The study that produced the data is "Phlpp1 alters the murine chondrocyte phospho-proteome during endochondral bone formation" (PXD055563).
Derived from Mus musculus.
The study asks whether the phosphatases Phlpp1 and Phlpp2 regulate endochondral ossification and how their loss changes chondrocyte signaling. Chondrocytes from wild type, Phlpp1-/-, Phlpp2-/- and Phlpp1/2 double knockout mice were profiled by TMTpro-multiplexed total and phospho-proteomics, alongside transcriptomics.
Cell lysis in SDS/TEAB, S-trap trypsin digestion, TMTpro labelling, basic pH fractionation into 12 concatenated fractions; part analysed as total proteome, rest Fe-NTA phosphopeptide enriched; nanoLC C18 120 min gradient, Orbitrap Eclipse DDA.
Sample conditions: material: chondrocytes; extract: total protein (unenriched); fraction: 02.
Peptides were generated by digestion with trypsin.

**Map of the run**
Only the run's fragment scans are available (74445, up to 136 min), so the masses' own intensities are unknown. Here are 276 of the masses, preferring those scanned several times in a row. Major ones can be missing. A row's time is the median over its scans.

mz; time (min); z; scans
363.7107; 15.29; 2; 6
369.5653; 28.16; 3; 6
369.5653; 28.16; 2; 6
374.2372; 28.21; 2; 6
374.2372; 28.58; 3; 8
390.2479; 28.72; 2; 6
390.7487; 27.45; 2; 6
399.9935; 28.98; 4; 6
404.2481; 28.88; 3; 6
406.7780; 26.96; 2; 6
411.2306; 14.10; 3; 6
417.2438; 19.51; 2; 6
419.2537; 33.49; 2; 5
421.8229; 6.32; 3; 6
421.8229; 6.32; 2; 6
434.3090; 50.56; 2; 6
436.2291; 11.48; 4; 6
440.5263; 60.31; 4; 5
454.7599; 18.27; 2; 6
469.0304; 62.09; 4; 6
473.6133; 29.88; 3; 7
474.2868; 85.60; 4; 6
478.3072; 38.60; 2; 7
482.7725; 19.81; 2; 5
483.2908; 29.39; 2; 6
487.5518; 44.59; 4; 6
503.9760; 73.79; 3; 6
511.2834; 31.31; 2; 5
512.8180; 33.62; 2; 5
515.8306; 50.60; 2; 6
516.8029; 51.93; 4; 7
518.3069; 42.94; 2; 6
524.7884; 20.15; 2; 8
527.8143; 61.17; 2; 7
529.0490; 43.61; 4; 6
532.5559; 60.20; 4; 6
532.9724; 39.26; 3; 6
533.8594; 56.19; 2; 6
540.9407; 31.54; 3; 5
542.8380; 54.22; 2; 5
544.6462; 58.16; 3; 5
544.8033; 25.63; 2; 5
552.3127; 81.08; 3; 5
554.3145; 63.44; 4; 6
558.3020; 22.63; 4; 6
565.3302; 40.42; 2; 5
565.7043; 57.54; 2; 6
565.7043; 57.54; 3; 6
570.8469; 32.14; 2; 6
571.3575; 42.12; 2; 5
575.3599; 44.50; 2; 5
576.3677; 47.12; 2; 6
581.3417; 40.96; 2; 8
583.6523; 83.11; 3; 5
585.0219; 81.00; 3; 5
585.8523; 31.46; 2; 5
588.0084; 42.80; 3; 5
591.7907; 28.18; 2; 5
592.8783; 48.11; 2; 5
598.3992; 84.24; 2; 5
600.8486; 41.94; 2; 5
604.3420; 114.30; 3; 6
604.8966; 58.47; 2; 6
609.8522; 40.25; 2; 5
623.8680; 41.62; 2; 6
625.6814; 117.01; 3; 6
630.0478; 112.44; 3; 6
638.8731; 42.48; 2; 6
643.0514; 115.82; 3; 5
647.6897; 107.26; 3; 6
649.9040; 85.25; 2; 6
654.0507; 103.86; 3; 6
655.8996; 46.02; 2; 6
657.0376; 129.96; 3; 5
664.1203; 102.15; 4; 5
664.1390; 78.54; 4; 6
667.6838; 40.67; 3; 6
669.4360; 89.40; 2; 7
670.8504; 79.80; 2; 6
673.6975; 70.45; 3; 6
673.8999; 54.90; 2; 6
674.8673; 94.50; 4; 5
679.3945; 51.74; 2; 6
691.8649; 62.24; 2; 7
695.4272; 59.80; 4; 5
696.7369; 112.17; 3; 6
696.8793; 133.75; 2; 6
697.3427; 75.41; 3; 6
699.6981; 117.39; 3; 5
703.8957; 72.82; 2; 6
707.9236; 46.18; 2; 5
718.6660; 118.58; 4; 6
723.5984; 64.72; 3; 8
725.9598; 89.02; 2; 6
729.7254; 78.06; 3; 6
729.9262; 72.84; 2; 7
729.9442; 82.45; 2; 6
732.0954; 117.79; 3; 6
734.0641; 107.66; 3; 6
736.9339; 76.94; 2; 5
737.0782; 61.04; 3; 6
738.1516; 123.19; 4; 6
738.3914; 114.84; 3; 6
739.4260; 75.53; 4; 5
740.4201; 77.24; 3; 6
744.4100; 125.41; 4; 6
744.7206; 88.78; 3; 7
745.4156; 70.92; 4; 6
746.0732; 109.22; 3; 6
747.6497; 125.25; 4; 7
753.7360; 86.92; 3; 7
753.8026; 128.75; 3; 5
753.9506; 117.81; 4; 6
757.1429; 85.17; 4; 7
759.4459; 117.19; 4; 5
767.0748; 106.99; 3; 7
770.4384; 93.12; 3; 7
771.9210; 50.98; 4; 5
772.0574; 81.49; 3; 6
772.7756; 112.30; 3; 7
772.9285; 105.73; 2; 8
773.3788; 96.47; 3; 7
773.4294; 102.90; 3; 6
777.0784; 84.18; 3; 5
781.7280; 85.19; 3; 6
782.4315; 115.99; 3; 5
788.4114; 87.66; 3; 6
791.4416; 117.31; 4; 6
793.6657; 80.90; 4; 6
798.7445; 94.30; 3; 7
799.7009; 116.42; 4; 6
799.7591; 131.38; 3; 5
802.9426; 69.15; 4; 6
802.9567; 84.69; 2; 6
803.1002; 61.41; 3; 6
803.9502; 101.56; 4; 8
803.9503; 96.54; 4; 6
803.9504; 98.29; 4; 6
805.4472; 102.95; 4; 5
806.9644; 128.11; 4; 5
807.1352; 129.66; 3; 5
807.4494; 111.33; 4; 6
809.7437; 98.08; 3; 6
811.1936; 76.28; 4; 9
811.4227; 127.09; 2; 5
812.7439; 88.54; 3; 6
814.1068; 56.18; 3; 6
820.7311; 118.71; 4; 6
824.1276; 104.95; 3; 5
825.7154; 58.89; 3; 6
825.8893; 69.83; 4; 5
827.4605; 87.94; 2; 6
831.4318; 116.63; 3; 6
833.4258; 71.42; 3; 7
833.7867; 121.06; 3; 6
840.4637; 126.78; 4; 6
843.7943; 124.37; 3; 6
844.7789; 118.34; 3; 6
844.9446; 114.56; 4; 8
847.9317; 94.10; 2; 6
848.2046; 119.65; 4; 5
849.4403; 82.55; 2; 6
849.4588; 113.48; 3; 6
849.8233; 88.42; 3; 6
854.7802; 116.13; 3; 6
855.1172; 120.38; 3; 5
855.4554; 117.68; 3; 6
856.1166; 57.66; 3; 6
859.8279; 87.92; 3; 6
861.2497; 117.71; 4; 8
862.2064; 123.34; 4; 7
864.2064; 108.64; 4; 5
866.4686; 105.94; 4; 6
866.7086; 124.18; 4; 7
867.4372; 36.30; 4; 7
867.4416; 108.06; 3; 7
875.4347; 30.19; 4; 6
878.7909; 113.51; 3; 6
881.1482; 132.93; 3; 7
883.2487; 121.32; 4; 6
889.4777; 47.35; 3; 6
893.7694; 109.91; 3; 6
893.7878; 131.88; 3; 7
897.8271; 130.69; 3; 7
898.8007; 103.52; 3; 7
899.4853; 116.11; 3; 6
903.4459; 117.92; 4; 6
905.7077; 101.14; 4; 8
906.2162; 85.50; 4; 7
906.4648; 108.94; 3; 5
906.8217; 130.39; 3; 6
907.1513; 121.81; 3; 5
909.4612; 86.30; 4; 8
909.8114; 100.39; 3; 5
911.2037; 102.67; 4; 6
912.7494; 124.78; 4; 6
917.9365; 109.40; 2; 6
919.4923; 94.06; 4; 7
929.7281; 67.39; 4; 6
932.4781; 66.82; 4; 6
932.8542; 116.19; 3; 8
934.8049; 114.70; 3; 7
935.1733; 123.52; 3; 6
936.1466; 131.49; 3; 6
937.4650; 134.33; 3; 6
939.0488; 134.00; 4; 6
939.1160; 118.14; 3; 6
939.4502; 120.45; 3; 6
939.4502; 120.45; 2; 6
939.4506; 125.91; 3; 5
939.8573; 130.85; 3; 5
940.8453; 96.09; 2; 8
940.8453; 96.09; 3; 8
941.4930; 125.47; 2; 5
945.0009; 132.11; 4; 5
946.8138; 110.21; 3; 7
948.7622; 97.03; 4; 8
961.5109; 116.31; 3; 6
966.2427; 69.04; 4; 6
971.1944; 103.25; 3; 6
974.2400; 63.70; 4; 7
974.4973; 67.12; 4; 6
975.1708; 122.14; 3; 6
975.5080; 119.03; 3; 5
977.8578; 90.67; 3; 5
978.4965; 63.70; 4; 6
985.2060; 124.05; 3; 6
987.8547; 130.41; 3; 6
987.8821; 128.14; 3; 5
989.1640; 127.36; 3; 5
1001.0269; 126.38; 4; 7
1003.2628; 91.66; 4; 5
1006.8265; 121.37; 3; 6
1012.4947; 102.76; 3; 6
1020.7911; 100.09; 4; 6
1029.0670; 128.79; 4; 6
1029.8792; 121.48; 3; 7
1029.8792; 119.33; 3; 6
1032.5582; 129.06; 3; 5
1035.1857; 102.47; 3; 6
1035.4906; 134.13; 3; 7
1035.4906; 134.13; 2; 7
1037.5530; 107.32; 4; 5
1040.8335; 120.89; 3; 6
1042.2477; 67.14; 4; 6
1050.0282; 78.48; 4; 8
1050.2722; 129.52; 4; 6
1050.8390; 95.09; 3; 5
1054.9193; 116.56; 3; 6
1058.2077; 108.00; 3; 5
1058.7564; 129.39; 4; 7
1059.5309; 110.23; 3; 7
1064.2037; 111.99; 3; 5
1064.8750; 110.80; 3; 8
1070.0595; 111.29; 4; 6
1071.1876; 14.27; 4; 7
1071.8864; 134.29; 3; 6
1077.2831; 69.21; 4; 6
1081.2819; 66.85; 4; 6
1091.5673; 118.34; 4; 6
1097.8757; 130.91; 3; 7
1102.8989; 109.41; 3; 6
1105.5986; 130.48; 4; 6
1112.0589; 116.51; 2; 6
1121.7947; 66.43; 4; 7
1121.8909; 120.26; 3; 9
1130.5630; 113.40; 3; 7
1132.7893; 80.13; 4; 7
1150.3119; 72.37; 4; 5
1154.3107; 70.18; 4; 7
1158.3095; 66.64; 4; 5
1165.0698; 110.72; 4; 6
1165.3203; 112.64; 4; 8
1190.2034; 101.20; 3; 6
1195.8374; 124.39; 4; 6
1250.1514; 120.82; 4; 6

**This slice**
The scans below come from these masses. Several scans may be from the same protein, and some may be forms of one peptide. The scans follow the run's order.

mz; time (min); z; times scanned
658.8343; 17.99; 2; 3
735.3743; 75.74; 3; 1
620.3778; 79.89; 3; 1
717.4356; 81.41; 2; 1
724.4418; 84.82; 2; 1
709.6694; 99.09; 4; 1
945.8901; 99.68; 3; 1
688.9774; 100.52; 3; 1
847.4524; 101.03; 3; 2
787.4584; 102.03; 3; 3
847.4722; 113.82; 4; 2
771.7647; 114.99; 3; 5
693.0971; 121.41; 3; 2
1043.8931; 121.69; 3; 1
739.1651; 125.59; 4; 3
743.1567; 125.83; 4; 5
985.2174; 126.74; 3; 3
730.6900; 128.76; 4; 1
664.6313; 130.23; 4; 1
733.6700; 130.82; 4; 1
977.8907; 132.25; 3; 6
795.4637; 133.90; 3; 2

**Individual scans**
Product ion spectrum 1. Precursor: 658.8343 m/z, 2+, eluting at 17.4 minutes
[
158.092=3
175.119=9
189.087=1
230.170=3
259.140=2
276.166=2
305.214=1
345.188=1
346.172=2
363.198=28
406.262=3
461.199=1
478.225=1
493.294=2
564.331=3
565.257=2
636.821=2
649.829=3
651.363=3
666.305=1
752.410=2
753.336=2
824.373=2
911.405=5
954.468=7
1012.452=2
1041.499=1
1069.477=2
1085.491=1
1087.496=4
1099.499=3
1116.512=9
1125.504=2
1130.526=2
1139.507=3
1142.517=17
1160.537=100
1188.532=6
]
Explained peaks:
175.119: y1 +R
276.166: y2 +T
363.198: y3 +S
478.225: y4 +D
565.257: y5 +S
666.305: y6 +T
753.336: y7 +S
824.373: y8 +A
911.405: y9 +S
406.262: b1 +(tmtpro)-T
493.294: b2 +S
564.331: b3 +A
651.363: b4 +S
752.410: b5 +T
954.468: b7 +SD
1041.499: b8 +S
158.092: y1-NH3
259.140: y2-NH3
345.188: y3-H2O
346.172: y3-NH3
461.199: y4-NH3
649.829: precursor-H2O++
305.214: intact tag
Best match: (tmtpro)-TSASTSDSTR
Probability: 99%
From: NEDD8-conjugating enzyme UBE2F (Ube2f, Q9CY34)

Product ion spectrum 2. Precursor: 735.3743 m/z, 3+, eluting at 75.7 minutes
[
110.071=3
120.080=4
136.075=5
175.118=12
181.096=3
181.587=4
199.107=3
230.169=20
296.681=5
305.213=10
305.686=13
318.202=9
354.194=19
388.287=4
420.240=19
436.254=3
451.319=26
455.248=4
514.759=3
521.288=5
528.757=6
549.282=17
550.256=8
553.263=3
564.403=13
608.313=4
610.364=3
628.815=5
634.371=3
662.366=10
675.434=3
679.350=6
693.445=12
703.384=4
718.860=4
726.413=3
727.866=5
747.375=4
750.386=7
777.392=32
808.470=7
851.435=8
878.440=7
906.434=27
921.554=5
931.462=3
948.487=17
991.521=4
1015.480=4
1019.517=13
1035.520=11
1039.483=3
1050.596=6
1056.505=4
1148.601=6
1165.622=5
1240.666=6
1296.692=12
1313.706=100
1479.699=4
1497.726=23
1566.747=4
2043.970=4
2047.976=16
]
Explained peaks:
175.118: y1 +R
608.313: y5
679.350: y6 +A
750.386: y7 +A
851.435: y8 +T
948.487: y9 +P
1035.520: y10 +S
1148.601: y11 +L
1497.726: y14 +GYE
436.254: b1 +(tmtpro)-M
296.681: b2++ +R
354.194: b3++ +N(deam)
1056.505: b6 +GYE
528.757: b6++
628.815: b8++ +LS
727.866: b10++ +PT
931.462: y9-NH3
747.375: b4-NH3
1039.483: b6-NH3
718.860: b10-H2O++
120.080: immonium F
136.075: immonium Y
305.213: intact tag
Best match: (tmtpro)-MRN(deam)GYELSPTAAANFTR
Probability: 99%
From: Proteasome subunit beta type-2 (Psmb2, Q9R1P3)

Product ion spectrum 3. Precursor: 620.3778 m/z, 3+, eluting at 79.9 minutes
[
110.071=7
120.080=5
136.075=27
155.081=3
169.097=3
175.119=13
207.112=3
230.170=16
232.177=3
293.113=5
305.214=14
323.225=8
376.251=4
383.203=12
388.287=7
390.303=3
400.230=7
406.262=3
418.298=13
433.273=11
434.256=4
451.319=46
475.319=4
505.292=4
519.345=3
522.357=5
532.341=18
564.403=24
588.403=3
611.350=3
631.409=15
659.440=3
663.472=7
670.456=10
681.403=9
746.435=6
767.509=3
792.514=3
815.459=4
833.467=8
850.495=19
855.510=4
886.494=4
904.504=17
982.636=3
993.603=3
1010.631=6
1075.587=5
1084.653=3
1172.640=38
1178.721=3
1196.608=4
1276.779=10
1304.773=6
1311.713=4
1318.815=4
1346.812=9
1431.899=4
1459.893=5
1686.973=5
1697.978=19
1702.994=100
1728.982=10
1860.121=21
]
Explained peaks:
175.119: y1 +R
400.230: y4 +PGA
681.403: y7 +PAL
1075.587: y11
1172.640: y12 +P
418.298: b1 +(tmtpro)-L
1010.631: b6
1178.721: b8 +PA
1346.812: b10 +PA
1459.893: b11 +L
383.203: y4-NH3
1311.713: y13-NH3
670.456: b3-NH3
767.509: b4-NH3
993.603: b6-NH3
390.303: a1
982.636: a6
1318.815: a10
1431.899: a11
305.214: intact tag
Best match: (tmtpro)-LLRPPEPAPALPGAR
Probability: 99%
From: Threonylcarbamoyl-AMP synthase (Yrdc, Q3U5F4)

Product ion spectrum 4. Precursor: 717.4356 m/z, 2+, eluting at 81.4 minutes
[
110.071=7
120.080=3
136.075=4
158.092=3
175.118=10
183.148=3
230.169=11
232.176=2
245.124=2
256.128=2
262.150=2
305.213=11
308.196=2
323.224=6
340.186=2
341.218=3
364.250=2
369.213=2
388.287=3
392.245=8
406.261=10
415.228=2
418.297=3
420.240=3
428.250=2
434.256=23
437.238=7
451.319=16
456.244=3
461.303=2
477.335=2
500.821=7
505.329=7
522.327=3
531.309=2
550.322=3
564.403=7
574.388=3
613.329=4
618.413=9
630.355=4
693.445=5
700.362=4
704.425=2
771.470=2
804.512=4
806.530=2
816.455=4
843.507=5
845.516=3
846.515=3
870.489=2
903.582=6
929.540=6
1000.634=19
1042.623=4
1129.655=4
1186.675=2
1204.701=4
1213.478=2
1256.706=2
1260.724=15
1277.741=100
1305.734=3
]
Explained peaks:
175.118: y1 +R
262.150: y2 +S
630.355: y6
816.455: y8 +VS
929.540: y9 +L
1042.623: y10 +I
392.245: b1 +(tmtpro)-S
505.329: b2 +I
618.413: b3 +L
804.512: b5 +VS
158.092: y1-NH3
245.124: y2-NH3
415.228: y4-NH3
613.329: y6-NH3
700.362: y7-NH3
364.250: a1
477.335: a2
305.213: intact tag
Best match: (tmtpro)-SILVSPTGLSR
Probability: 99%
From: Ribosomal RNA processing protein 1 homolog B (Rrp1b, Q91YK2)
Looks chimeric with: (tmtpro)-EPPLELK(tmtpro) (2+, m/z 717.45): y1 451.319, b2 531.309, y2 564.403, y3 693.445, y4 806.530, b5 870.489, y5 903.582, y6 1000.634

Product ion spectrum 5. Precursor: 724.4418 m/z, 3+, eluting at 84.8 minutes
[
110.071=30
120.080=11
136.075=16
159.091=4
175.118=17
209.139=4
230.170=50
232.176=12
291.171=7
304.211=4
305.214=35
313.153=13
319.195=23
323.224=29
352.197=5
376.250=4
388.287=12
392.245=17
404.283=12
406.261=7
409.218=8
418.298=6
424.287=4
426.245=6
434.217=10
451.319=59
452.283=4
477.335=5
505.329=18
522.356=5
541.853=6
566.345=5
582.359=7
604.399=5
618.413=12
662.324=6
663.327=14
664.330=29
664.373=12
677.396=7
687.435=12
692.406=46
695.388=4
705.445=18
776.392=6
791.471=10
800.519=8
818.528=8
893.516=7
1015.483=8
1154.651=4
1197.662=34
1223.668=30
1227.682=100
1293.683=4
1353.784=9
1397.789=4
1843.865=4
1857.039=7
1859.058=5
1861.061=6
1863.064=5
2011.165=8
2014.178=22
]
Explained peaks:
451.319: y1 +K(tmtpro)
566.345: y2 +D
695.388: y3 +E
1353.784: y6 +PEK(tmtpro)
677.396: y6++
392.245: b1 +(tmtpro)-S
505.329: b2 +L
618.413: b3 +L
705.445: b4 +S
818.528: b5 +L
687.435: b4-H2O
800.519: b5-H2O
477.335: a2
305.214: intact tag
Best match: (tmtpro)-SLLSLPEK(tmtpro)EDK(tmtpro)
Probability: 99%
From: Cell division cycle and apoptosis regulator protein 1 (Ccar1, Q8CH18)

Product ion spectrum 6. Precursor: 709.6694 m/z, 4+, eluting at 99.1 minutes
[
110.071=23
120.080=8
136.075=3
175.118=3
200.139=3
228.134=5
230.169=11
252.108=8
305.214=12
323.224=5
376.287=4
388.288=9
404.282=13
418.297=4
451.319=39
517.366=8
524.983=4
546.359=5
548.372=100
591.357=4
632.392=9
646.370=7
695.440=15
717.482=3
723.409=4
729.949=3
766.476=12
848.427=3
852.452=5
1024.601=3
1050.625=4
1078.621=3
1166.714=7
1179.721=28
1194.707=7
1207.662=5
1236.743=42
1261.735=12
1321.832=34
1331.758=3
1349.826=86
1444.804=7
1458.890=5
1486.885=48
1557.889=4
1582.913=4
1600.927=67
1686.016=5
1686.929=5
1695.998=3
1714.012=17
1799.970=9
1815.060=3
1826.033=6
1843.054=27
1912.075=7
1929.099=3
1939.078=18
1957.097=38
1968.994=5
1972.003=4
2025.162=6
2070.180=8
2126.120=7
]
Explained peaks:
451.319: y1 +K(tmtpro)
548.372: y2 +P
695.440: y3 +F
766.476: y4 +A
404.282: b1 +(tmtpro)-V
517.366: b2 +I
632.392: b3 +D
1179.721: b5 +K(tmtpro)D
1236.743: b6 +G
1349.826: b7 +I
1486.885: b8 +H
1600.927: b9 +N
1714.012: b10 +L
1843.054: b11 +E
1957.097: b12 +N
2070.180: b13 +I
1331.758: y9-H2O
1582.913: b9-H2O
1695.998: b10-H2O
1826.033: b11-NH3
1939.078: b12-H2O
376.287: a1
1321.832: a7
1458.890: a8
1686.016: a10
1815.060: a11
1929.099: a12
200.139: int(NL-CO)
228.134: int(NL)
252.108: int(HN)
110.071: immonium H
120.080: immonium F
305.214: intact tag
Best match: (tmtpro)-VIDK(tmtpro)DGIHNLENIAFPK(tmtpro)
Probability: 99%
From: Proteasome subunit beta type-2 (Psmb2, Q9R1P3)
Looks chimeric with: (tmtpro)-RFDEILEASDGIMVAR (3+, m/z 709.38): y1 175.118, y6 646.370, b3 723.409, y8 848.427, b4 852.452, b6 1078.621, b7 1207.662

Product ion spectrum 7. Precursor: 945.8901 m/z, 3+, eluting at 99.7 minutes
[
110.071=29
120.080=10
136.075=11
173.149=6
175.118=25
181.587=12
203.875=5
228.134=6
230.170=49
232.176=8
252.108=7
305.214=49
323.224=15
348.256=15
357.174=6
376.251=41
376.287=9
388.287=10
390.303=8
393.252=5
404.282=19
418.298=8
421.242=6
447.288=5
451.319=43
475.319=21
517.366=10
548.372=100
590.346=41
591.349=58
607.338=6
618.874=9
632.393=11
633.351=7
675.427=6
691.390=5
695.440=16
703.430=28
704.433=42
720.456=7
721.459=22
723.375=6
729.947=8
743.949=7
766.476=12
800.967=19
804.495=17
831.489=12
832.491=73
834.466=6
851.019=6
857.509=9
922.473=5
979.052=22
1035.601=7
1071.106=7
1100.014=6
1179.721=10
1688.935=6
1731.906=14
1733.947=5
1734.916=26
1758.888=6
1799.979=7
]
Same neutral mass as scan 6, at another charge. The peaks in common include scan 6's b1, b2, b3, b5, y1, y2, y3 and y4.
Explained peaks:
451.319: y1 +K(tmtpro)
548.372: y2 +P
695.440: y3 +F
766.476: y4 +A
404.282: b1 +(tmtpro)-V
517.366: b2 +I
632.393: b3 +D
1179.721: b5 +K(tmtpro)D
618.874: b6++ +G
743.949: b8++ +IH
800.967: b9++ +N
857.509: b10++ +L
979.052: b12++ +EN
1035.601: b13++ +I
1071.106: b14++ +A
376.287: a1
357.174: int(NLE)
110.071: immonium H
120.080: immonium F
305.214: intact tag
Best match: (tmtpro)-VIDK(tmtpro)DGIHNLENIAFPK(tmtpro)
Probability: 99%
From: Proteasome subunit beta type-2 (Psmb2, Q9R1P3)

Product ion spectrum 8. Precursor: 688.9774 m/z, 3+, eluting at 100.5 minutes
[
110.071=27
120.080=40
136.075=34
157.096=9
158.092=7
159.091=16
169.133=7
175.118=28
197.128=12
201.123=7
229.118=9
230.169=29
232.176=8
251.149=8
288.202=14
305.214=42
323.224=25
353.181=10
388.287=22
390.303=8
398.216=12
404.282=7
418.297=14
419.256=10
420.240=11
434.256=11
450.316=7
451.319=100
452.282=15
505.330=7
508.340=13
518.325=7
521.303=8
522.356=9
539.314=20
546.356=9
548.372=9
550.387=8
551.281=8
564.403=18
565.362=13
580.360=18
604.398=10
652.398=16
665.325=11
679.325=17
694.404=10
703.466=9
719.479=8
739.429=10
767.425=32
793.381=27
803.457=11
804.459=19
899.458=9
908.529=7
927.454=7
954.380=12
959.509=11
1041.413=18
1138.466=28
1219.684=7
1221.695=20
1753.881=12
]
Explained peaks:
175.118: y1 +R
288.202: y2 +L
679.325: y5 +MME
954.380: y7 +C(cam)D
1041.413: y8 +S
1138.466: y9 +P
452.282: b1 +(tmtpro)-F
539.314: b2 +S
652.398: b3 +L
767.425: b4 +D
927.454: b5 +C(cam)
158.092: y1-NH3
521.303: b2-H2O
739.429: a4
899.458: a5
120.080: immonium F
305.214: intact tag
Best match: (tmtpro)-FSLDC(cam)PSC(cam)DMMELR
Probability: 99%
From: Cell division cycle and apoptosis regulator protein 1 (Ccar1, Q8CH18)

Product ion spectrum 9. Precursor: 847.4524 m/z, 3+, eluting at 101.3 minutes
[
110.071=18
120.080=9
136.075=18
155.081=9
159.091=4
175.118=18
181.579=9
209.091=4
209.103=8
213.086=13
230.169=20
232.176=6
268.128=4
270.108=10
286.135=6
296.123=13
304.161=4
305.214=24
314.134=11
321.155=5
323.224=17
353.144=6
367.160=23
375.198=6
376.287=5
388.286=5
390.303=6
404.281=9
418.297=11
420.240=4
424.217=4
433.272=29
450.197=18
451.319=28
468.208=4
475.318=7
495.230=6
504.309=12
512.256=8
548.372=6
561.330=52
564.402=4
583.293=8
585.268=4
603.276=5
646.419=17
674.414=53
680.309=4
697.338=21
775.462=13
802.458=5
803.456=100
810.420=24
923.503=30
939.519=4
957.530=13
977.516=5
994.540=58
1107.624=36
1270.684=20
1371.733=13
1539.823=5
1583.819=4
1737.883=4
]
Explained peaks:
175.118: y1 +R
304.161: y2 +E
375.198: y3 +A
512.256: y4 +H
583.293: y5 +A
697.338: y6 +N
810.420: y7 +L
923.503: y8 +L
994.540: y9 +A
1107.624: y10 +L
1371.733: y12 +TY
1583.819: y14 +PD
1737.883: y16 +PG
433.272: b1 +(tmtpro)-Q
504.309: b2 +A
561.330: b3 +G
674.414: b4 +I
803.456: b5 +E
957.530: b7 +PG
495.230: y4-NH3
680.309: y6-NH3
977.516: y9-NH3
939.519: b7-H2O
646.419: a4
775.462: a5
155.081: int(PG)
209.103: int(AH)
213.086: int(PD)
270.108: int(GPD)
296.123: int(PDT-H2O)
314.134: int(PDT)
367.160: int(PGPD)
468.208: int(PGPDT)
110.071: immonium H
136.075: immonium Y
305.214: intact tag
Best match: (tmtpro)-QAGIEPGPDTYLALLNAHAER
Probability: 99%
From: Leucine-rich PPR motif-containing protein, mitochondrial (Lrpprc, Q6PB66)

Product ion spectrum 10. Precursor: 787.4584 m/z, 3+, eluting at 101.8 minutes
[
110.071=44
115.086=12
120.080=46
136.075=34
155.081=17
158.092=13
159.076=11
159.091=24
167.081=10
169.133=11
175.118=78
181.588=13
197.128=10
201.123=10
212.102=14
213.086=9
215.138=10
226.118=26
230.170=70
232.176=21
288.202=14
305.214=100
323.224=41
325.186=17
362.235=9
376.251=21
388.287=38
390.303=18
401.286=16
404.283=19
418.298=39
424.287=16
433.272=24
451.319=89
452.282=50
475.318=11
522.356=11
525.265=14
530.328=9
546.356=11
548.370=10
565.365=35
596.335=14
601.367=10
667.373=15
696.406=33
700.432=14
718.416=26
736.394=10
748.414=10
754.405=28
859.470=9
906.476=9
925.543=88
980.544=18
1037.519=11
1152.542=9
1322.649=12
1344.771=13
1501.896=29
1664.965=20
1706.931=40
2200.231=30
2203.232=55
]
Explained peaks:
175.118: y1 +R
288.202: y2 +I
401.286: y3 +I
530.328: y4 +E
601.367: y5 +A
700.432: y6 +V
925.543: y8 +PQ
1501.896: y11 +GSK(tmtpro)
1664.965: y12 +Y
452.282: b1 +(tmtpro)-F
565.365: b2 +L
696.406: b3 +M
859.470: b4 +Y
718.416: b7++ +GSK(tmtpro)
980.544: b12++
158.092: y1-NH3
424.287: a1
325.186: int(PQV)
525.265: int(PQVAE)
120.080: immonium F
136.075: immonium Y
305.214: intact tag
Best match: (tmtpro)-FLMYGSK(tmtpro)PQVAEIIR
Probability: 99%
From: Pumilio homolog 3 (Pum3, Q8BKS9)

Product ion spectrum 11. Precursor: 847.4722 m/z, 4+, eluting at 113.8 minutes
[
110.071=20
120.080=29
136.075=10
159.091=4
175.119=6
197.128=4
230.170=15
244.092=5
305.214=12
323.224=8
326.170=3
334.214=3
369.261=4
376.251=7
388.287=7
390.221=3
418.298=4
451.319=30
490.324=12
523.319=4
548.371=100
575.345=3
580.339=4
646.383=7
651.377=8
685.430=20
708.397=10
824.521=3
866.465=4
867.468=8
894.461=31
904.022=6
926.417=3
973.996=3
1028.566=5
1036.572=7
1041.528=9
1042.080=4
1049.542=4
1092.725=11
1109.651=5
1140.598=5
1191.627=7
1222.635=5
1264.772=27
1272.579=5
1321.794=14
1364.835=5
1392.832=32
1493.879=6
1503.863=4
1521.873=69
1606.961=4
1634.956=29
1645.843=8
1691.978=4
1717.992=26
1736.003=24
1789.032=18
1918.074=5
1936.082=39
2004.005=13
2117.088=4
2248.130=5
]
Explained peaks:
451.319: y1 +K(tmtpro)
548.371: y2 +P
685.430: y3 +H
1028.566: y6 +DEV
1191.627: y7 +Y
369.261: b1++ +(tmtpro)-K(tmtpro)
490.324: b3++ +IE
1092.725: b4 +I
1264.772: b6 +GD
1321.794: b7 +G
1392.832: b8 +A
1521.873: b9 +E
1634.956: b10 +L
1736.003: b11 +T
904.022: b12++ +A
1936.082: b13 +E
1042.080: b14++ +F
1503.863: b9-H2O
1717.992: b11-H2O
1789.032: b12-H2O
1918.074: b13-H2O
1364.835: a8
1493.879: a9
1606.961: a10
244.092: int(DGA)
110.071: immonium H
120.080: immonium F
136.075: immonium Y
305.214: intact tag
Best match: (tmtpro)-K(tmtpro)IEIGDGAELTAEFLYDEVHPK(tmtpro)
Probability: 99%
From: Twinfilin-2 (Twf2, Q9Z0P5)

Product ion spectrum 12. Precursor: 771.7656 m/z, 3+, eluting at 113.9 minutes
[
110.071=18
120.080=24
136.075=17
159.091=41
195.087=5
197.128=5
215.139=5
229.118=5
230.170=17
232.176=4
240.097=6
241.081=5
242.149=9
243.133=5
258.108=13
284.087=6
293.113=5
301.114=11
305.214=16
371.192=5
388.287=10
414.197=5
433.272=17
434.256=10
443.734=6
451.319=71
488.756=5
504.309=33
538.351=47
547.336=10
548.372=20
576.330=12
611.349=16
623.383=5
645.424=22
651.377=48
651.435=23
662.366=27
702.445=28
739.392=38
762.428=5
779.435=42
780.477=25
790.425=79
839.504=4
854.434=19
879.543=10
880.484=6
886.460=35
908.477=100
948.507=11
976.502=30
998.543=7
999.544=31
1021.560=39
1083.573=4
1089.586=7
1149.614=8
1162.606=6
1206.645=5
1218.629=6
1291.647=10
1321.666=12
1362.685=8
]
Explained peaks:
451.319: y1 +K(tmtpro)
538.351: y2 +S
651.435: y3 +L
780.477: y4 +E
879.543: y5 +V
433.272: b1 +(tmtpro)-Q
504.309: b2 +A
651.377: b3 +F
779.435: b4 +Q
908.477: b5 +E
1021.560: b6 +L
1149.614: b7 +Q
1206.645: b8 +G
1321.666: b9 +D
623.383: a3
880.484: a5
215.139: int(EL-CO)
229.118: int(DL)
240.097: int(QE-H2O)
242.149: int(LQ)
243.133: int(EL)
258.108: int(QE)
301.114: int(QGD)
371.192: int(QEL)
414.197: int(LQGD)
120.080: immonium F
305.214: intact tag
Best match: (tmtpro)-QAFQELQGDLVELSK(tmtpro)
Probability: 90%
From: Pumilio homolog 3 (Pum3, Q8BKS9)

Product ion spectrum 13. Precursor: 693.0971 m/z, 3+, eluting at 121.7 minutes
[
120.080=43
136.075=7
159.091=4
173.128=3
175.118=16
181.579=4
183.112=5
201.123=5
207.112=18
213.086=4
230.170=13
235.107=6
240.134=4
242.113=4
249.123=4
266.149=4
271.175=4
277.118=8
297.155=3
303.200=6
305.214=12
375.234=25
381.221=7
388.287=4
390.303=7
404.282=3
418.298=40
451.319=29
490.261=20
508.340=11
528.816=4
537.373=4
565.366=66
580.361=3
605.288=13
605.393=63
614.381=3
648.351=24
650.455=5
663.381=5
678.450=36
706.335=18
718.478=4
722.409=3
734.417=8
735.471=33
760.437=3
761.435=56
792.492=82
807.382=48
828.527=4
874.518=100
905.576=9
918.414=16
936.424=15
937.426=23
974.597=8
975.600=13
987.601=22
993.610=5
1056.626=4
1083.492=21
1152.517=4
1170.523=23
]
Explained peaks:
451.319: y1 +K(tmtpro)
508.340: y2 +G
605.393: y3 +P
303.200: y3++
718.478: y4 +I
648.351: b3 +(tmtpro)-EVD
761.435: b4 +I
874.518: b5 +L
987.601: b6 +I
1056.626: b7-H2O
305.214: intact tag
Best match: (tmtpro)-EVDILISTALIPGK(tmtpro)
Probability: 99%
From: NAD(P) transhydrogenase, mitochondrial (Nnt, Q61941)
Looks chimeric with: (tmtpro)-LFIGGLSFETTDDSLR (3+, m/z 692.37): y1 175.118, y3 375.234, y4 490.261, b2 565.366, y5 605.288, b3 678.450, y6 706.335, b4 735.471, b5 792.492, y7 807.382, b6 905.576, y8 936.424, y9 1083.492, y10 1170.523

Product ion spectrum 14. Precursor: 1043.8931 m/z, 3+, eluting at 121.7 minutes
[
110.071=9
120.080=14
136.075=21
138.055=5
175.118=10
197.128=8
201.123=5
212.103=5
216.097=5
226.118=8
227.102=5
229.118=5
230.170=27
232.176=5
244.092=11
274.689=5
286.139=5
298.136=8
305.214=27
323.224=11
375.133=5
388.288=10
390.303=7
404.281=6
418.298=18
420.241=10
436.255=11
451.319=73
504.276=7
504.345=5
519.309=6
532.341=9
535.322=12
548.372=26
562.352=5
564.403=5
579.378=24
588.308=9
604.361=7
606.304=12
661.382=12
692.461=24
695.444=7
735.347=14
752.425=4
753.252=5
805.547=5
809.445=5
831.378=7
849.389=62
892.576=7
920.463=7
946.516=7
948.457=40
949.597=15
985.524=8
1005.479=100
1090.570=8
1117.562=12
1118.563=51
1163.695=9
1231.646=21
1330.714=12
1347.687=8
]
Explained peaks:
451.319: y1 +K(tmtpro)
579.378: y2 +Q
692.461: y3 +L
805.547: y4 +L
892.576: y5 +S
949.597: y6 +G
1163.695: y8 +DV
420.241: b1 +(tmtpro)-D
606.304: b3 +GE
735.347: b4 +E
849.389: b5 +N
948.457: b6 +V
1005.479: b7 +G
1118.563: b8 +L
1231.646: b9 +I
1330.714: b10 +V
562.352: y2-NH3
752.425: y12-H2O++
831.378: b5-H2O
920.463: a6
1090.570: a8
201.123: int(SL)
216.097: int(EN-CO)
244.092: int(EN)
375.133: int(N(deam)GAM)
136.075: immonium Y
305.214: intact tag
Best match: (tmtpro)-DGEENVGLIVYN(deam)GAMVDVGSLLQK(tmtpro)
Probability: 90%
From: Cell division cycle and apoptosis regulator protein 1 (Ccar1, Q8CH18)

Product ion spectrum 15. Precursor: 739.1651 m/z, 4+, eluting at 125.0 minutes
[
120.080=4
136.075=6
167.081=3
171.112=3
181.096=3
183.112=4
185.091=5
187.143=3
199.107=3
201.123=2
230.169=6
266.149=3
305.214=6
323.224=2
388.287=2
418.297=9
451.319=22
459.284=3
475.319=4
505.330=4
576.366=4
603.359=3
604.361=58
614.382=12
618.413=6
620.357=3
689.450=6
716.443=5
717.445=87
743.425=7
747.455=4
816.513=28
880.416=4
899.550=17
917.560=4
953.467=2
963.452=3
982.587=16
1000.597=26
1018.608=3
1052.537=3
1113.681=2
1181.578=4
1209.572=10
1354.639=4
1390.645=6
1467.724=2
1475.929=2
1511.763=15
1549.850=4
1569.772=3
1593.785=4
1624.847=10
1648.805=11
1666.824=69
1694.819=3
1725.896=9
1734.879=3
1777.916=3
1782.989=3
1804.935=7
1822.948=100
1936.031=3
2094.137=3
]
Explained peaks:
451.319: y1 +K(tmtpro)
614.382: y2 +Y
743.425: y3 +E
1511.763: y10
1624.847: y11 +I
1725.896: y12 +T
1822.948: y13 +P
1936.031: y14 +I
418.297: b1 +(tmtpro)-L
475.319: b2 +G
604.361: b3 +E
717.445: b4 +I
816.513: b5 +V
917.560: b6 +T
1018.608: b7 +T
1804.935: y13-H2O
899.550: b6-H2O
1000.597: b7-H2O
1113.681: b8-H2O
2094.137: b17-H2O
576.366: a3
689.450: a4
171.112: int(IG)
181.096: int(PT-H2O)
183.112: int(VT-H2O)
199.107: int(PT)
201.123: int(VT)
120.080: immonium F
136.075: immonium Y
305.214: intact tag
Best match: (tmtpro)-LGEIVTTIPTIGFNVETVEYK(tmtpro) + a sodium ion in place of a proton (+21.982 Da) (site open)
Probability: 90%
From: ADP-ribosylation factor 1 (Arf1, P84078) (or a close relative)

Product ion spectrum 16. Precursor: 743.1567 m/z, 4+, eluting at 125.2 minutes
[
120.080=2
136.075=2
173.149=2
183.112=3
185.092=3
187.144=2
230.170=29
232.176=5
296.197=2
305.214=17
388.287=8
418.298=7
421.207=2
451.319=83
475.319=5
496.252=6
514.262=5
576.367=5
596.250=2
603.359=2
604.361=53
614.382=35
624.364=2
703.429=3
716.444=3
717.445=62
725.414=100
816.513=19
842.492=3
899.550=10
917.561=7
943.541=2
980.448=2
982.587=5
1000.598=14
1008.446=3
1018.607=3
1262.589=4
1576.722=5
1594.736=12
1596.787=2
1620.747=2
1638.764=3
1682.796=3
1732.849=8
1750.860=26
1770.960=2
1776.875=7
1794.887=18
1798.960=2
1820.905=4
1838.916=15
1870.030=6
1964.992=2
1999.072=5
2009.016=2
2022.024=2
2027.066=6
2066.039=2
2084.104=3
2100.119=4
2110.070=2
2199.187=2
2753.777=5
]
Compared with scan 15, this peptide measures about 15.97 Da heavier. The peaks in common include scan 15's b2, b3, b4, b5, b6, b7, y1 and y2. Shifted by that mass: that scan's y13 to 1838.916.
Explained peaks:
451.319: y1 +K(tmtpro)
614.382: y2 +Y
842.492: y4 +VE
943.541: y5 +T
1838.916: y13
418.298: b1 +(tmtpro)-L
475.319: b2 +G
604.361: b3 +E
717.445: b4 +I
816.513: b5 +V
917.561: b6 +T
1018.607: b7 +T
2027.066: b16
725.414: y3-H2O
1820.905: y13-H2O
899.550: b6-H2O
1000.598: b7-H2O
576.367: a3
1999.072: a16
120.080: immonium F
136.075: immonium Y
305.214: intact tag
Best match: (tmtpro)-LGEIVTTIPTIGFNVETVEYK(tmtpro), carrying a calcium ion in place of two protons (+37.947 Da) at an undetermined site
Probability: 90%
From: ADP-ribosylation factor 1 (Arf1, P84078) (or a close relative)

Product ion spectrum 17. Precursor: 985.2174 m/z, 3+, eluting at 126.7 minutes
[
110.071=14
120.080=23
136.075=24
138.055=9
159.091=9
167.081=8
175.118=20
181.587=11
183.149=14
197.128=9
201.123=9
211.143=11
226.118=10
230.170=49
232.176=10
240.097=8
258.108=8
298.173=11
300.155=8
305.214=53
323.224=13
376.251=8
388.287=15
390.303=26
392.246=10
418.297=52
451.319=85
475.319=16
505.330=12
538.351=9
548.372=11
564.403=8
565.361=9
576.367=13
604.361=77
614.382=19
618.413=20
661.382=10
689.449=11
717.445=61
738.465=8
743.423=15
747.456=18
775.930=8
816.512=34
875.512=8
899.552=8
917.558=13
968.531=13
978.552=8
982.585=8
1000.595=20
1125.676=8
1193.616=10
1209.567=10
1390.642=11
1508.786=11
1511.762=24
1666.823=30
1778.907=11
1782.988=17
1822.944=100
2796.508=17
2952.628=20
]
The same neutral mass as scan 15, in a different charge state, but 2 min later. Shared peaks include that scan's b4, b5, b6, y1, y2, y3, y10 and y13.
Explained peaks:
451.319: y1 +K(tmtpro)
614.382: y2 +Y
743.423: y3 +E
1511.762: y10
1822.944: y13 +PTI
418.297: b1 +(tmtpro)-L
475.319: b2 +G
604.361: b3 +E
717.445: b4 +I
816.512: b5 +V
917.558: b6 +T
899.552: b6-H2O
1000.595: b7-H2O
390.303: a1
576.367: a3
689.449: a4
183.149: int(IP-CO)
201.123: int(VT)
211.143: int(IP)
300.155: int(GEI)
120.080: immonium F
136.075: immonium Y
305.214: intact tag
Best match: (tmtpro)-LGEIVTTIPTIGFNVETVEYK(tmtpro) with a sodium ion in place of a proton (+21.982 Da); the site is not settled
Probability: 90%
From: ADP-ribosylation factor 1 (Arf1, P84078) (or a close relative)

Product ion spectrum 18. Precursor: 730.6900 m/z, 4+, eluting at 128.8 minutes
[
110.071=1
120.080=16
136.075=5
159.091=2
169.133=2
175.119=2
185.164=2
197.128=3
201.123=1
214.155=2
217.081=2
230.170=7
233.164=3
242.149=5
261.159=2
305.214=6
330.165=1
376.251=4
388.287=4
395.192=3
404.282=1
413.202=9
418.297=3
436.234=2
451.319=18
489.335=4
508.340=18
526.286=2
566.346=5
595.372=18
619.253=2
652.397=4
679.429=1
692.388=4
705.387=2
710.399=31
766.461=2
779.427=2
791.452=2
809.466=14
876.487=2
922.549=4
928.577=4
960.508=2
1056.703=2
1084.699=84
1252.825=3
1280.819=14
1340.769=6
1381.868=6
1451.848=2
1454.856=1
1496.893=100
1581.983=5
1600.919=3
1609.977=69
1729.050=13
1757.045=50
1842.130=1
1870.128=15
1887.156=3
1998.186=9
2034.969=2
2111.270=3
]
Explained peaks:
451.319: y1 +K(tmtpro)
508.340: y2 +G
595.372: y3 +S
710.399: y4 +D
809.466: y5 +V
922.549: y6 +L
376.251: b1 +(tmtpro)-A
489.335: b2 +L
652.397: b3 +Y
1084.699: b4 +K(tmtpro)
1280.819: b6 +PV
1381.868: b7 +T
1496.893: b8 +D
1609.977: b9 +L
1757.045: b10 +F
1870.128: b11 +L
1998.186: b12 +Q
2111.270: b13 +L
692.388: y4-H2O
791.452: y5-H2O
1056.703: a4
1252.825: a6
1581.983: a9
1729.050: a10
1842.130: a11
169.133: int(PV-CO)
197.128: int(PV)
201.123: int(VT)
214.155: int(LQ-CO)
217.081: int(TD)
233.164: int(LF-CO)
242.149: int(LQ)
261.159: int(LF)
330.165: int(TDL)
413.202: int(PVTD)
526.286: int(PVTDL)
120.080: immonium F
136.075: immonium Y
305.214: intact tag
Best match: (tmtpro)-ALYK(tmtpro)PVTDLFLQLVDSGK(tmtpro)
Probability: 99%
From: Leucine-rich PPR motif-containing protein, mitochondrial (Lrpprc, Q6PB66)

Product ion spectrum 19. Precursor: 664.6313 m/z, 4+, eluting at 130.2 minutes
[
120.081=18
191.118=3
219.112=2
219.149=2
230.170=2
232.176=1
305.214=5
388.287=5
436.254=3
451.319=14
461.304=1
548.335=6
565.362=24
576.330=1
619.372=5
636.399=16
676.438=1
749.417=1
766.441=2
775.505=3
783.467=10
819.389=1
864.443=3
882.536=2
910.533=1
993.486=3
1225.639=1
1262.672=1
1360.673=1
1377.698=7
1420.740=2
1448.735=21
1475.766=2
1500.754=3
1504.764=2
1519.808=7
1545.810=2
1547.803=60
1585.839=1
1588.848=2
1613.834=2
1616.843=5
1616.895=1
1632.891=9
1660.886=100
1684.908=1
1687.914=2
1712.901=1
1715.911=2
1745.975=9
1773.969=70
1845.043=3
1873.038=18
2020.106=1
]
Explained peaks:
451.319: y1 +K(tmtpro)
565.362: y2 +N
636.399: y3 +A
783.467: y4 +F
882.536: y5 +V
436.254: b1 +(tmtpro)-M
749.417: b4 +LAE
864.443: b5 +D
993.486: b6 +E
1262.672: b8 +LR
1377.698: b9 +D
1448.735: b10 +A
1547.803: b11 +V
1660.886: b12 +L
1773.969: b13 +L
1873.038: b14 +V
2020.106: b15 +F
548.335: y2-NH3
619.372: y3-NH3
766.441: y4-NH3
1360.673: b9-NH3
1420.740: a10
1519.808: a11
1632.891: a12
1745.975: a13
1845.043: a14
191.118: int(FA-CO)
219.112: int(FA)
120.081: immonium F
305.214: intact tag
Best match: (tmtpro)-MLAEDELRDAVLLVFANK(tmtpro)
Probability: 99%
From: ADP-ribosylation factor 1 (Arf1, P84078) (or a close relative)

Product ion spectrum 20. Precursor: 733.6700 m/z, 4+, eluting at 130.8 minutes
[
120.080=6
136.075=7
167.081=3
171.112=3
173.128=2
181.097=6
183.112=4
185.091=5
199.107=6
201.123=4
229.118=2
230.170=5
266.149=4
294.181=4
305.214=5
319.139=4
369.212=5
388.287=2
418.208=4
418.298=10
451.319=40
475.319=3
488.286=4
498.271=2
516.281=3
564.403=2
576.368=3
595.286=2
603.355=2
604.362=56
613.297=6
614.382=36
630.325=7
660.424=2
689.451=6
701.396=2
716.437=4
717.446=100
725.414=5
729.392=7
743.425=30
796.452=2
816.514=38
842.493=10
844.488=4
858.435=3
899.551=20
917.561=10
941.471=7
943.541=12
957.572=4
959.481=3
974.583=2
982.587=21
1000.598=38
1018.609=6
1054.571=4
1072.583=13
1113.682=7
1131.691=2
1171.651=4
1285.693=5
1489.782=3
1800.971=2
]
Against scan 17, the neutral mass is about 21.98 Da lighter. Recurring here: scan 17's b2, b3, b4, b5, b6, y1, y2 and y3. Shifted by that mass: that scan's y10 to 1489.782, y13 to 1800.971.
Explained peaks:
451.319: y1 +K(tmtpro)
614.382: y2 +Y
743.425: y3 +E
842.493: y4 +V
943.541: y5 +T
1072.583: y6 +E
1171.651: y7 +V
1285.693: y8 +N
1489.782: y10 +GF
1800.971: y13 +PTI
418.298: b1 +(tmtpro)-L
475.319: b2 +G
604.362: b3 +E
717.446: b4 +I
816.514: b5 +V
917.561: b6 +T
1018.609: b7 +T
1131.691: b8 +I
725.414: y3-H2O
1054.571: y6-H2O
899.551: b6-H2O
1000.598: b7-H2O
1113.682: b8-H2O
576.368: a3
689.451: a4
171.112: int(IG)
173.128: int(VT-CO)
181.097: int(PT-H2O)
183.112: int(VT-H2O)
199.107: int(PT)
201.123: int(VT)
229.118: int(VE)
319.139: int(GFN)
369.212: int(PTIG)
418.208: int(GFNV)
516.281: int(PTIGF)
630.325: int(PTIGFN)
120.080: immonium F
136.075: immonium Y
305.214: intact tag
Best match: (tmtpro)-LGEIVTTIPTIGFNVETVEYK(tmtpro)
Probability: 99%
From: ADP-ribosylation factor 1 (Arf1, P84078) (or a close relative)

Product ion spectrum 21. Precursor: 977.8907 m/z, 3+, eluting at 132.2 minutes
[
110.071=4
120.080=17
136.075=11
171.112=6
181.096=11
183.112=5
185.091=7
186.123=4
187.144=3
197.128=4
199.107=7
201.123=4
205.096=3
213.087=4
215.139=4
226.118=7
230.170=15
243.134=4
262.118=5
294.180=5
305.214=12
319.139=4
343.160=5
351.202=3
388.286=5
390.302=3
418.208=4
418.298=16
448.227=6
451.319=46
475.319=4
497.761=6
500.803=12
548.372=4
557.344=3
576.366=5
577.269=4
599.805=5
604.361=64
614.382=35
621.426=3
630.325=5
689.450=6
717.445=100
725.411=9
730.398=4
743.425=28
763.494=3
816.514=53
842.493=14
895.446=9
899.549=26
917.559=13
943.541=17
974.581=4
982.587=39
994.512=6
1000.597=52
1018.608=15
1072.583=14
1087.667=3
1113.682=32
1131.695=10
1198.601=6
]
Same neutral mass as scan 20, at another charge. Shared peaks include that scan's b7, b8, y1, y2, y3, y4, y5 and y6.
Explained peaks:
451.319: y1 +K(tmtpro)
614.382: y2 +Y
743.425: y3 +E
842.493: y4 +V
943.541: y5 +T
1072.583: y6 +E
418.298: b1 +(tmtpro)-L
475.319: b2 +G
604.361: b3 +E
717.445: b4 +I
816.514: b5 +V
917.559: b6 +T
1018.608: b7 +T
1131.695: b8 +I
725.411: y3-H2O
899.549: b6-H2O
1000.597: b7-H2O
1113.682: b8-H2O
390.302: a1
576.366: a3
689.450: a4
171.112: int(IG)
181.096: int(PT-H2O)
183.112: int(VT-H2O)
187.144: int(TI-CO)
197.128: int(TI-H2O)
199.107: int(PT)
201.123: int(VT)
205.096: int(GF)
215.139: int(TI)
243.134: int(EI)
262.118: int(FN)
319.139: int(GFN)
343.160: int(NVE)
418.208: int(GFNV)
630.325: int(PTIGFN)
120.080: immonium F
136.075: immonium Y
305.214: intact tag
Best match: (tmtpro)-LGEIVTTIPTIGFNVETVEYK(tmtpro)
Probability: 99%
From: ADP-ribosylation factor 1 (Arf1, P84078) (or a close relative)
Looks chimeric with: (tmtpro)-DAFQEVFGLAVVVGEAGQSNIAPQPVGYAAGLK(tmtpro) (4+, m/z 978.54): y3 621.426, y5 763.494, b5 895.446, b6 994.512, b8 1198.601

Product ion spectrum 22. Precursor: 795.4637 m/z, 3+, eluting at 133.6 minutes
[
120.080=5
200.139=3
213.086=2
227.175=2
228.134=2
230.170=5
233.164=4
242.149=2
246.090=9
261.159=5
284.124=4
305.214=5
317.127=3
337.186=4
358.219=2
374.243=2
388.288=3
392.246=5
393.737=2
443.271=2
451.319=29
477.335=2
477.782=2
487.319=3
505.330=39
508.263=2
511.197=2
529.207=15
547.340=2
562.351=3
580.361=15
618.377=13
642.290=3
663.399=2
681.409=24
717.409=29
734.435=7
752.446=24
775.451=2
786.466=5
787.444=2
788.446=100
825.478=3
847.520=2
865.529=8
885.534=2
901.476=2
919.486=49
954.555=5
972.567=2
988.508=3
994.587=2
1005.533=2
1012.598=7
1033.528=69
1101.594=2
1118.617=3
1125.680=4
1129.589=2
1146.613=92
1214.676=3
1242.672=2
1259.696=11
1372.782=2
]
Explained peaks:
451.319: y1 +K(tmtpro)
580.361: y2 +E
681.409: y3 +T
752.446: y4 +A
865.529: y5 +L
1012.598: y6 +F
1125.680: y7 +L
392.246: b1 +(tmtpro)-S
505.330: b2 +I
717.409: b4 +PD
788.446: b5 +A
919.486: b6 +M
1033.528: b7 +N
1146.613: b8 +L
1259.696: b9 +I
1372.782: b10 +L
562.351: y2-H2O
663.399: y3-H2O
734.435: y4-H2O
847.520: y5-H2O
994.587: y6-H2O
825.478: y12-H2O++
487.319: b2-H2O
901.476: b6-H2O
1129.589: b8-NH3
1242.672: b9-NH3
477.335: a2
1005.533: a7
1118.617: a8
200.139: int(NL-CO)
213.086: int(PD)
227.175: int(LI)
228.134: int(NL)
233.164: int(LF-CO)
246.090: int(MN)
261.159: int(LF)
284.124: int(PDA)
317.127: int(AMN)
374.243: int(ILF)
529.207: int(PDAMN)
642.290: int(PDAMNL)
120.080: immonium F
305.214: intact tag
Best match: (tmtpro)-SIPDAMNLILFLATEK(tmtpro)
Probability: 99%
From: Leucine-rich PPR motif-containing protein, mitochondrial (Lrpprc, Q6PB66)

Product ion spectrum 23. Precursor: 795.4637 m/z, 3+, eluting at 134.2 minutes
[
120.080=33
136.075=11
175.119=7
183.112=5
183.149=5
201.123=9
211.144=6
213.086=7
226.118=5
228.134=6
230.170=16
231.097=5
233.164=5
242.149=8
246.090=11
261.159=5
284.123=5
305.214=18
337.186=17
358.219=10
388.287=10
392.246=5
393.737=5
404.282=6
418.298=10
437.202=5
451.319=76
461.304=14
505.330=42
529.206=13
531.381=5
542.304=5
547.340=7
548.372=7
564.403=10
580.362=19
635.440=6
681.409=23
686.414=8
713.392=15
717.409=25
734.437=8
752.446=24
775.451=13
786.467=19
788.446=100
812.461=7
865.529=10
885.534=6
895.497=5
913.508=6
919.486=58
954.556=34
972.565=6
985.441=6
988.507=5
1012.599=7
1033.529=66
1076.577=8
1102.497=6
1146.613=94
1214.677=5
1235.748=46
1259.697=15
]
Same precursor as scan 22. Shared peaks include scan 22's b8, b9, y1, y2, y3, y4, y5 and y6.
Explained peaks:
451.319: y1 +K(tmtpro)
580.362: y2 +E
681.409: y3 +T
752.446: y4 +A
865.529: y5 +L
1012.599: y6 +F
392.246: b1 +(tmtpro)-S
505.330: b2 +I
717.409: b4 +PD
788.446: b5 +A
919.486: b6 +M
1033.529: b7 +N
1146.613: b8 +L
1259.697: b9 +I
734.437: y4-H2O
183.149: int(IP-CO)
211.144: int(IP)
213.086: int(PD)
228.134: int(NL)
231.097: int(TE)
233.164: int(LF-CO)
246.090: int(MN)
261.159: int(LF)
284.123: int(PDA)
529.206: int(PDAMN)
120.080: immonium F
305.214: intact tag
Best match: (tmtpro)-SIPDAMNLILFLATEK(tmtpro)
Probability: 99%
From: Leucine-rich PPR motif-containing protein, mitochondrial (Lrpprc, Q6PB66)

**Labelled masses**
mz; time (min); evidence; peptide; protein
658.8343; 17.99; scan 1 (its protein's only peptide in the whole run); (tmtpro)-TSASTSDSTR; Ube2f (rests on one peptide)
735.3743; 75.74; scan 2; (tmtpro)-MRN(deam)GYELSPTAAANFTR; Psmb2
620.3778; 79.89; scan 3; (tmtpro)-LLRPPEPAPALPGAR; Yrdc
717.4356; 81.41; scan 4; (tmtpro)-SILVSPTGLSR; Rrp1b
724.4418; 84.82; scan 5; (tmtpro)-SLLSLPEK(tmtpro)EDK(tmtpro); Ccar1
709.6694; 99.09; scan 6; (tmtpro)-VIDK(tmtpro)DGIHNLENIAFPK(tmtpro); Psmb2
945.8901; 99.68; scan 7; (tmtpro)-VIDK(tmtpro)DGIHNLENIAFPK(tmtpro); Psmb2
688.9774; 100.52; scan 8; (tmtpro)-FSLDC(cam)PSC(cam)DMMELR; Ccar1
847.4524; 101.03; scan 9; (tmtpro)-QAGIEPGPDTYLALLNAHAER; Lrpprc
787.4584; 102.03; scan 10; (tmtpro)-FLMYGSK(tmtpro)PQVAEIIR; Pum3
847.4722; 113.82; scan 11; (tmtpro)-K(tmtpro)IEIGDGAELTAEFLYDEVHPK(tmtpro); Twf2
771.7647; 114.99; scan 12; (tmtpro)-QAFQELQGDLVELSK(tmtpro); Pum3
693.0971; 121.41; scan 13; (tmtpro)-EVDILISTALIPGK(tmtpro); Nnt
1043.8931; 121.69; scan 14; (tmtpro)-DGEENVGLIVYN(deam)GAMVDVGSLLQK(tmtpro); Ccar1
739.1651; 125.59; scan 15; (tmtpro)-LGEIVTTIPTIGFNVETVEYK(tmtpro) with a sodium ion in place of a proton (+21.982 Da); the site is not settled; Arf1 (or a close relative)
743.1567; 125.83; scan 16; (tmtpro)-LGEIVTTIPTIGFNVETVEYK(tmtpro) with a calcium ion in place of two protons (+37.947 Da); the site is not settled; Arf1 (or a close relative)
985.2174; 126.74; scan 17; (tmtpro)-LGEIVTTIPTIGFNVETVEYK(tmtpro) with a sodium ion in place of a proton (+21.982 Da); the site is not settled; Arf1 (or a close relative)
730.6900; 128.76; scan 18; (tmtpro)-ALYK(tmtpro)PVTDLFLQLVDSGK(tmtpro); Lrpprc
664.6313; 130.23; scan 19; (tmtpro)-MLAEDELRDAVLLVFANK(tmtpro); Arf1 (or a close relative)
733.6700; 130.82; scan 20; (tmtpro)-LGEIVTTIPTIGFNVETVEYK(tmtpro); Arf1 (or a close relative)
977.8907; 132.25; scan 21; (tmtpro)-LGEIVTTIPTIGFNVETVEYK(tmtpro); Arf1 (or a close relative)
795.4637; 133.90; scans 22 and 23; (tmtpro)-SIPDAMNLILFLATEK(tmtpro); Lrpprc

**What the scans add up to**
- Scans 2, 6 and 7: 2 peptides of Proteasome subunit beta type-2 (Psmb2, Q9R1P3). These scans cover residues 69-85 and 182-198 of its 201 residues.
- Scans 5, 8 and 14: 3 peptides of Cell division cycle and apoptosis regulator protein 1 (Ccar1, Q8CH18). These scans cover residues 366-379, 786-796 and 1013-1036 of its 1146 residues.
- Scans 9, 18, 22 and 23: 3 peptides of Leucine-rich PPR motif-containing protein, mitochondrial (Lrpprc, Q6PB66). These scans cover residues 259-279, 333-348 and 1247-1264 of its 1392 residues.
- Scans 10 and 12: 2 peptides of Pumilio homolog 3 (Pum3, Q8BKS9). These scans cover residues 196-210 and 221-235 of its 647 residues.
- Scans 15, 16, 17, 19, 20 and 21: 2 peptides of ADP-ribosylation factor 1 (Arf1, P84078). These scans cover residues 39-59 and 110-127 of its 181 residues. Each could also come from a close relative.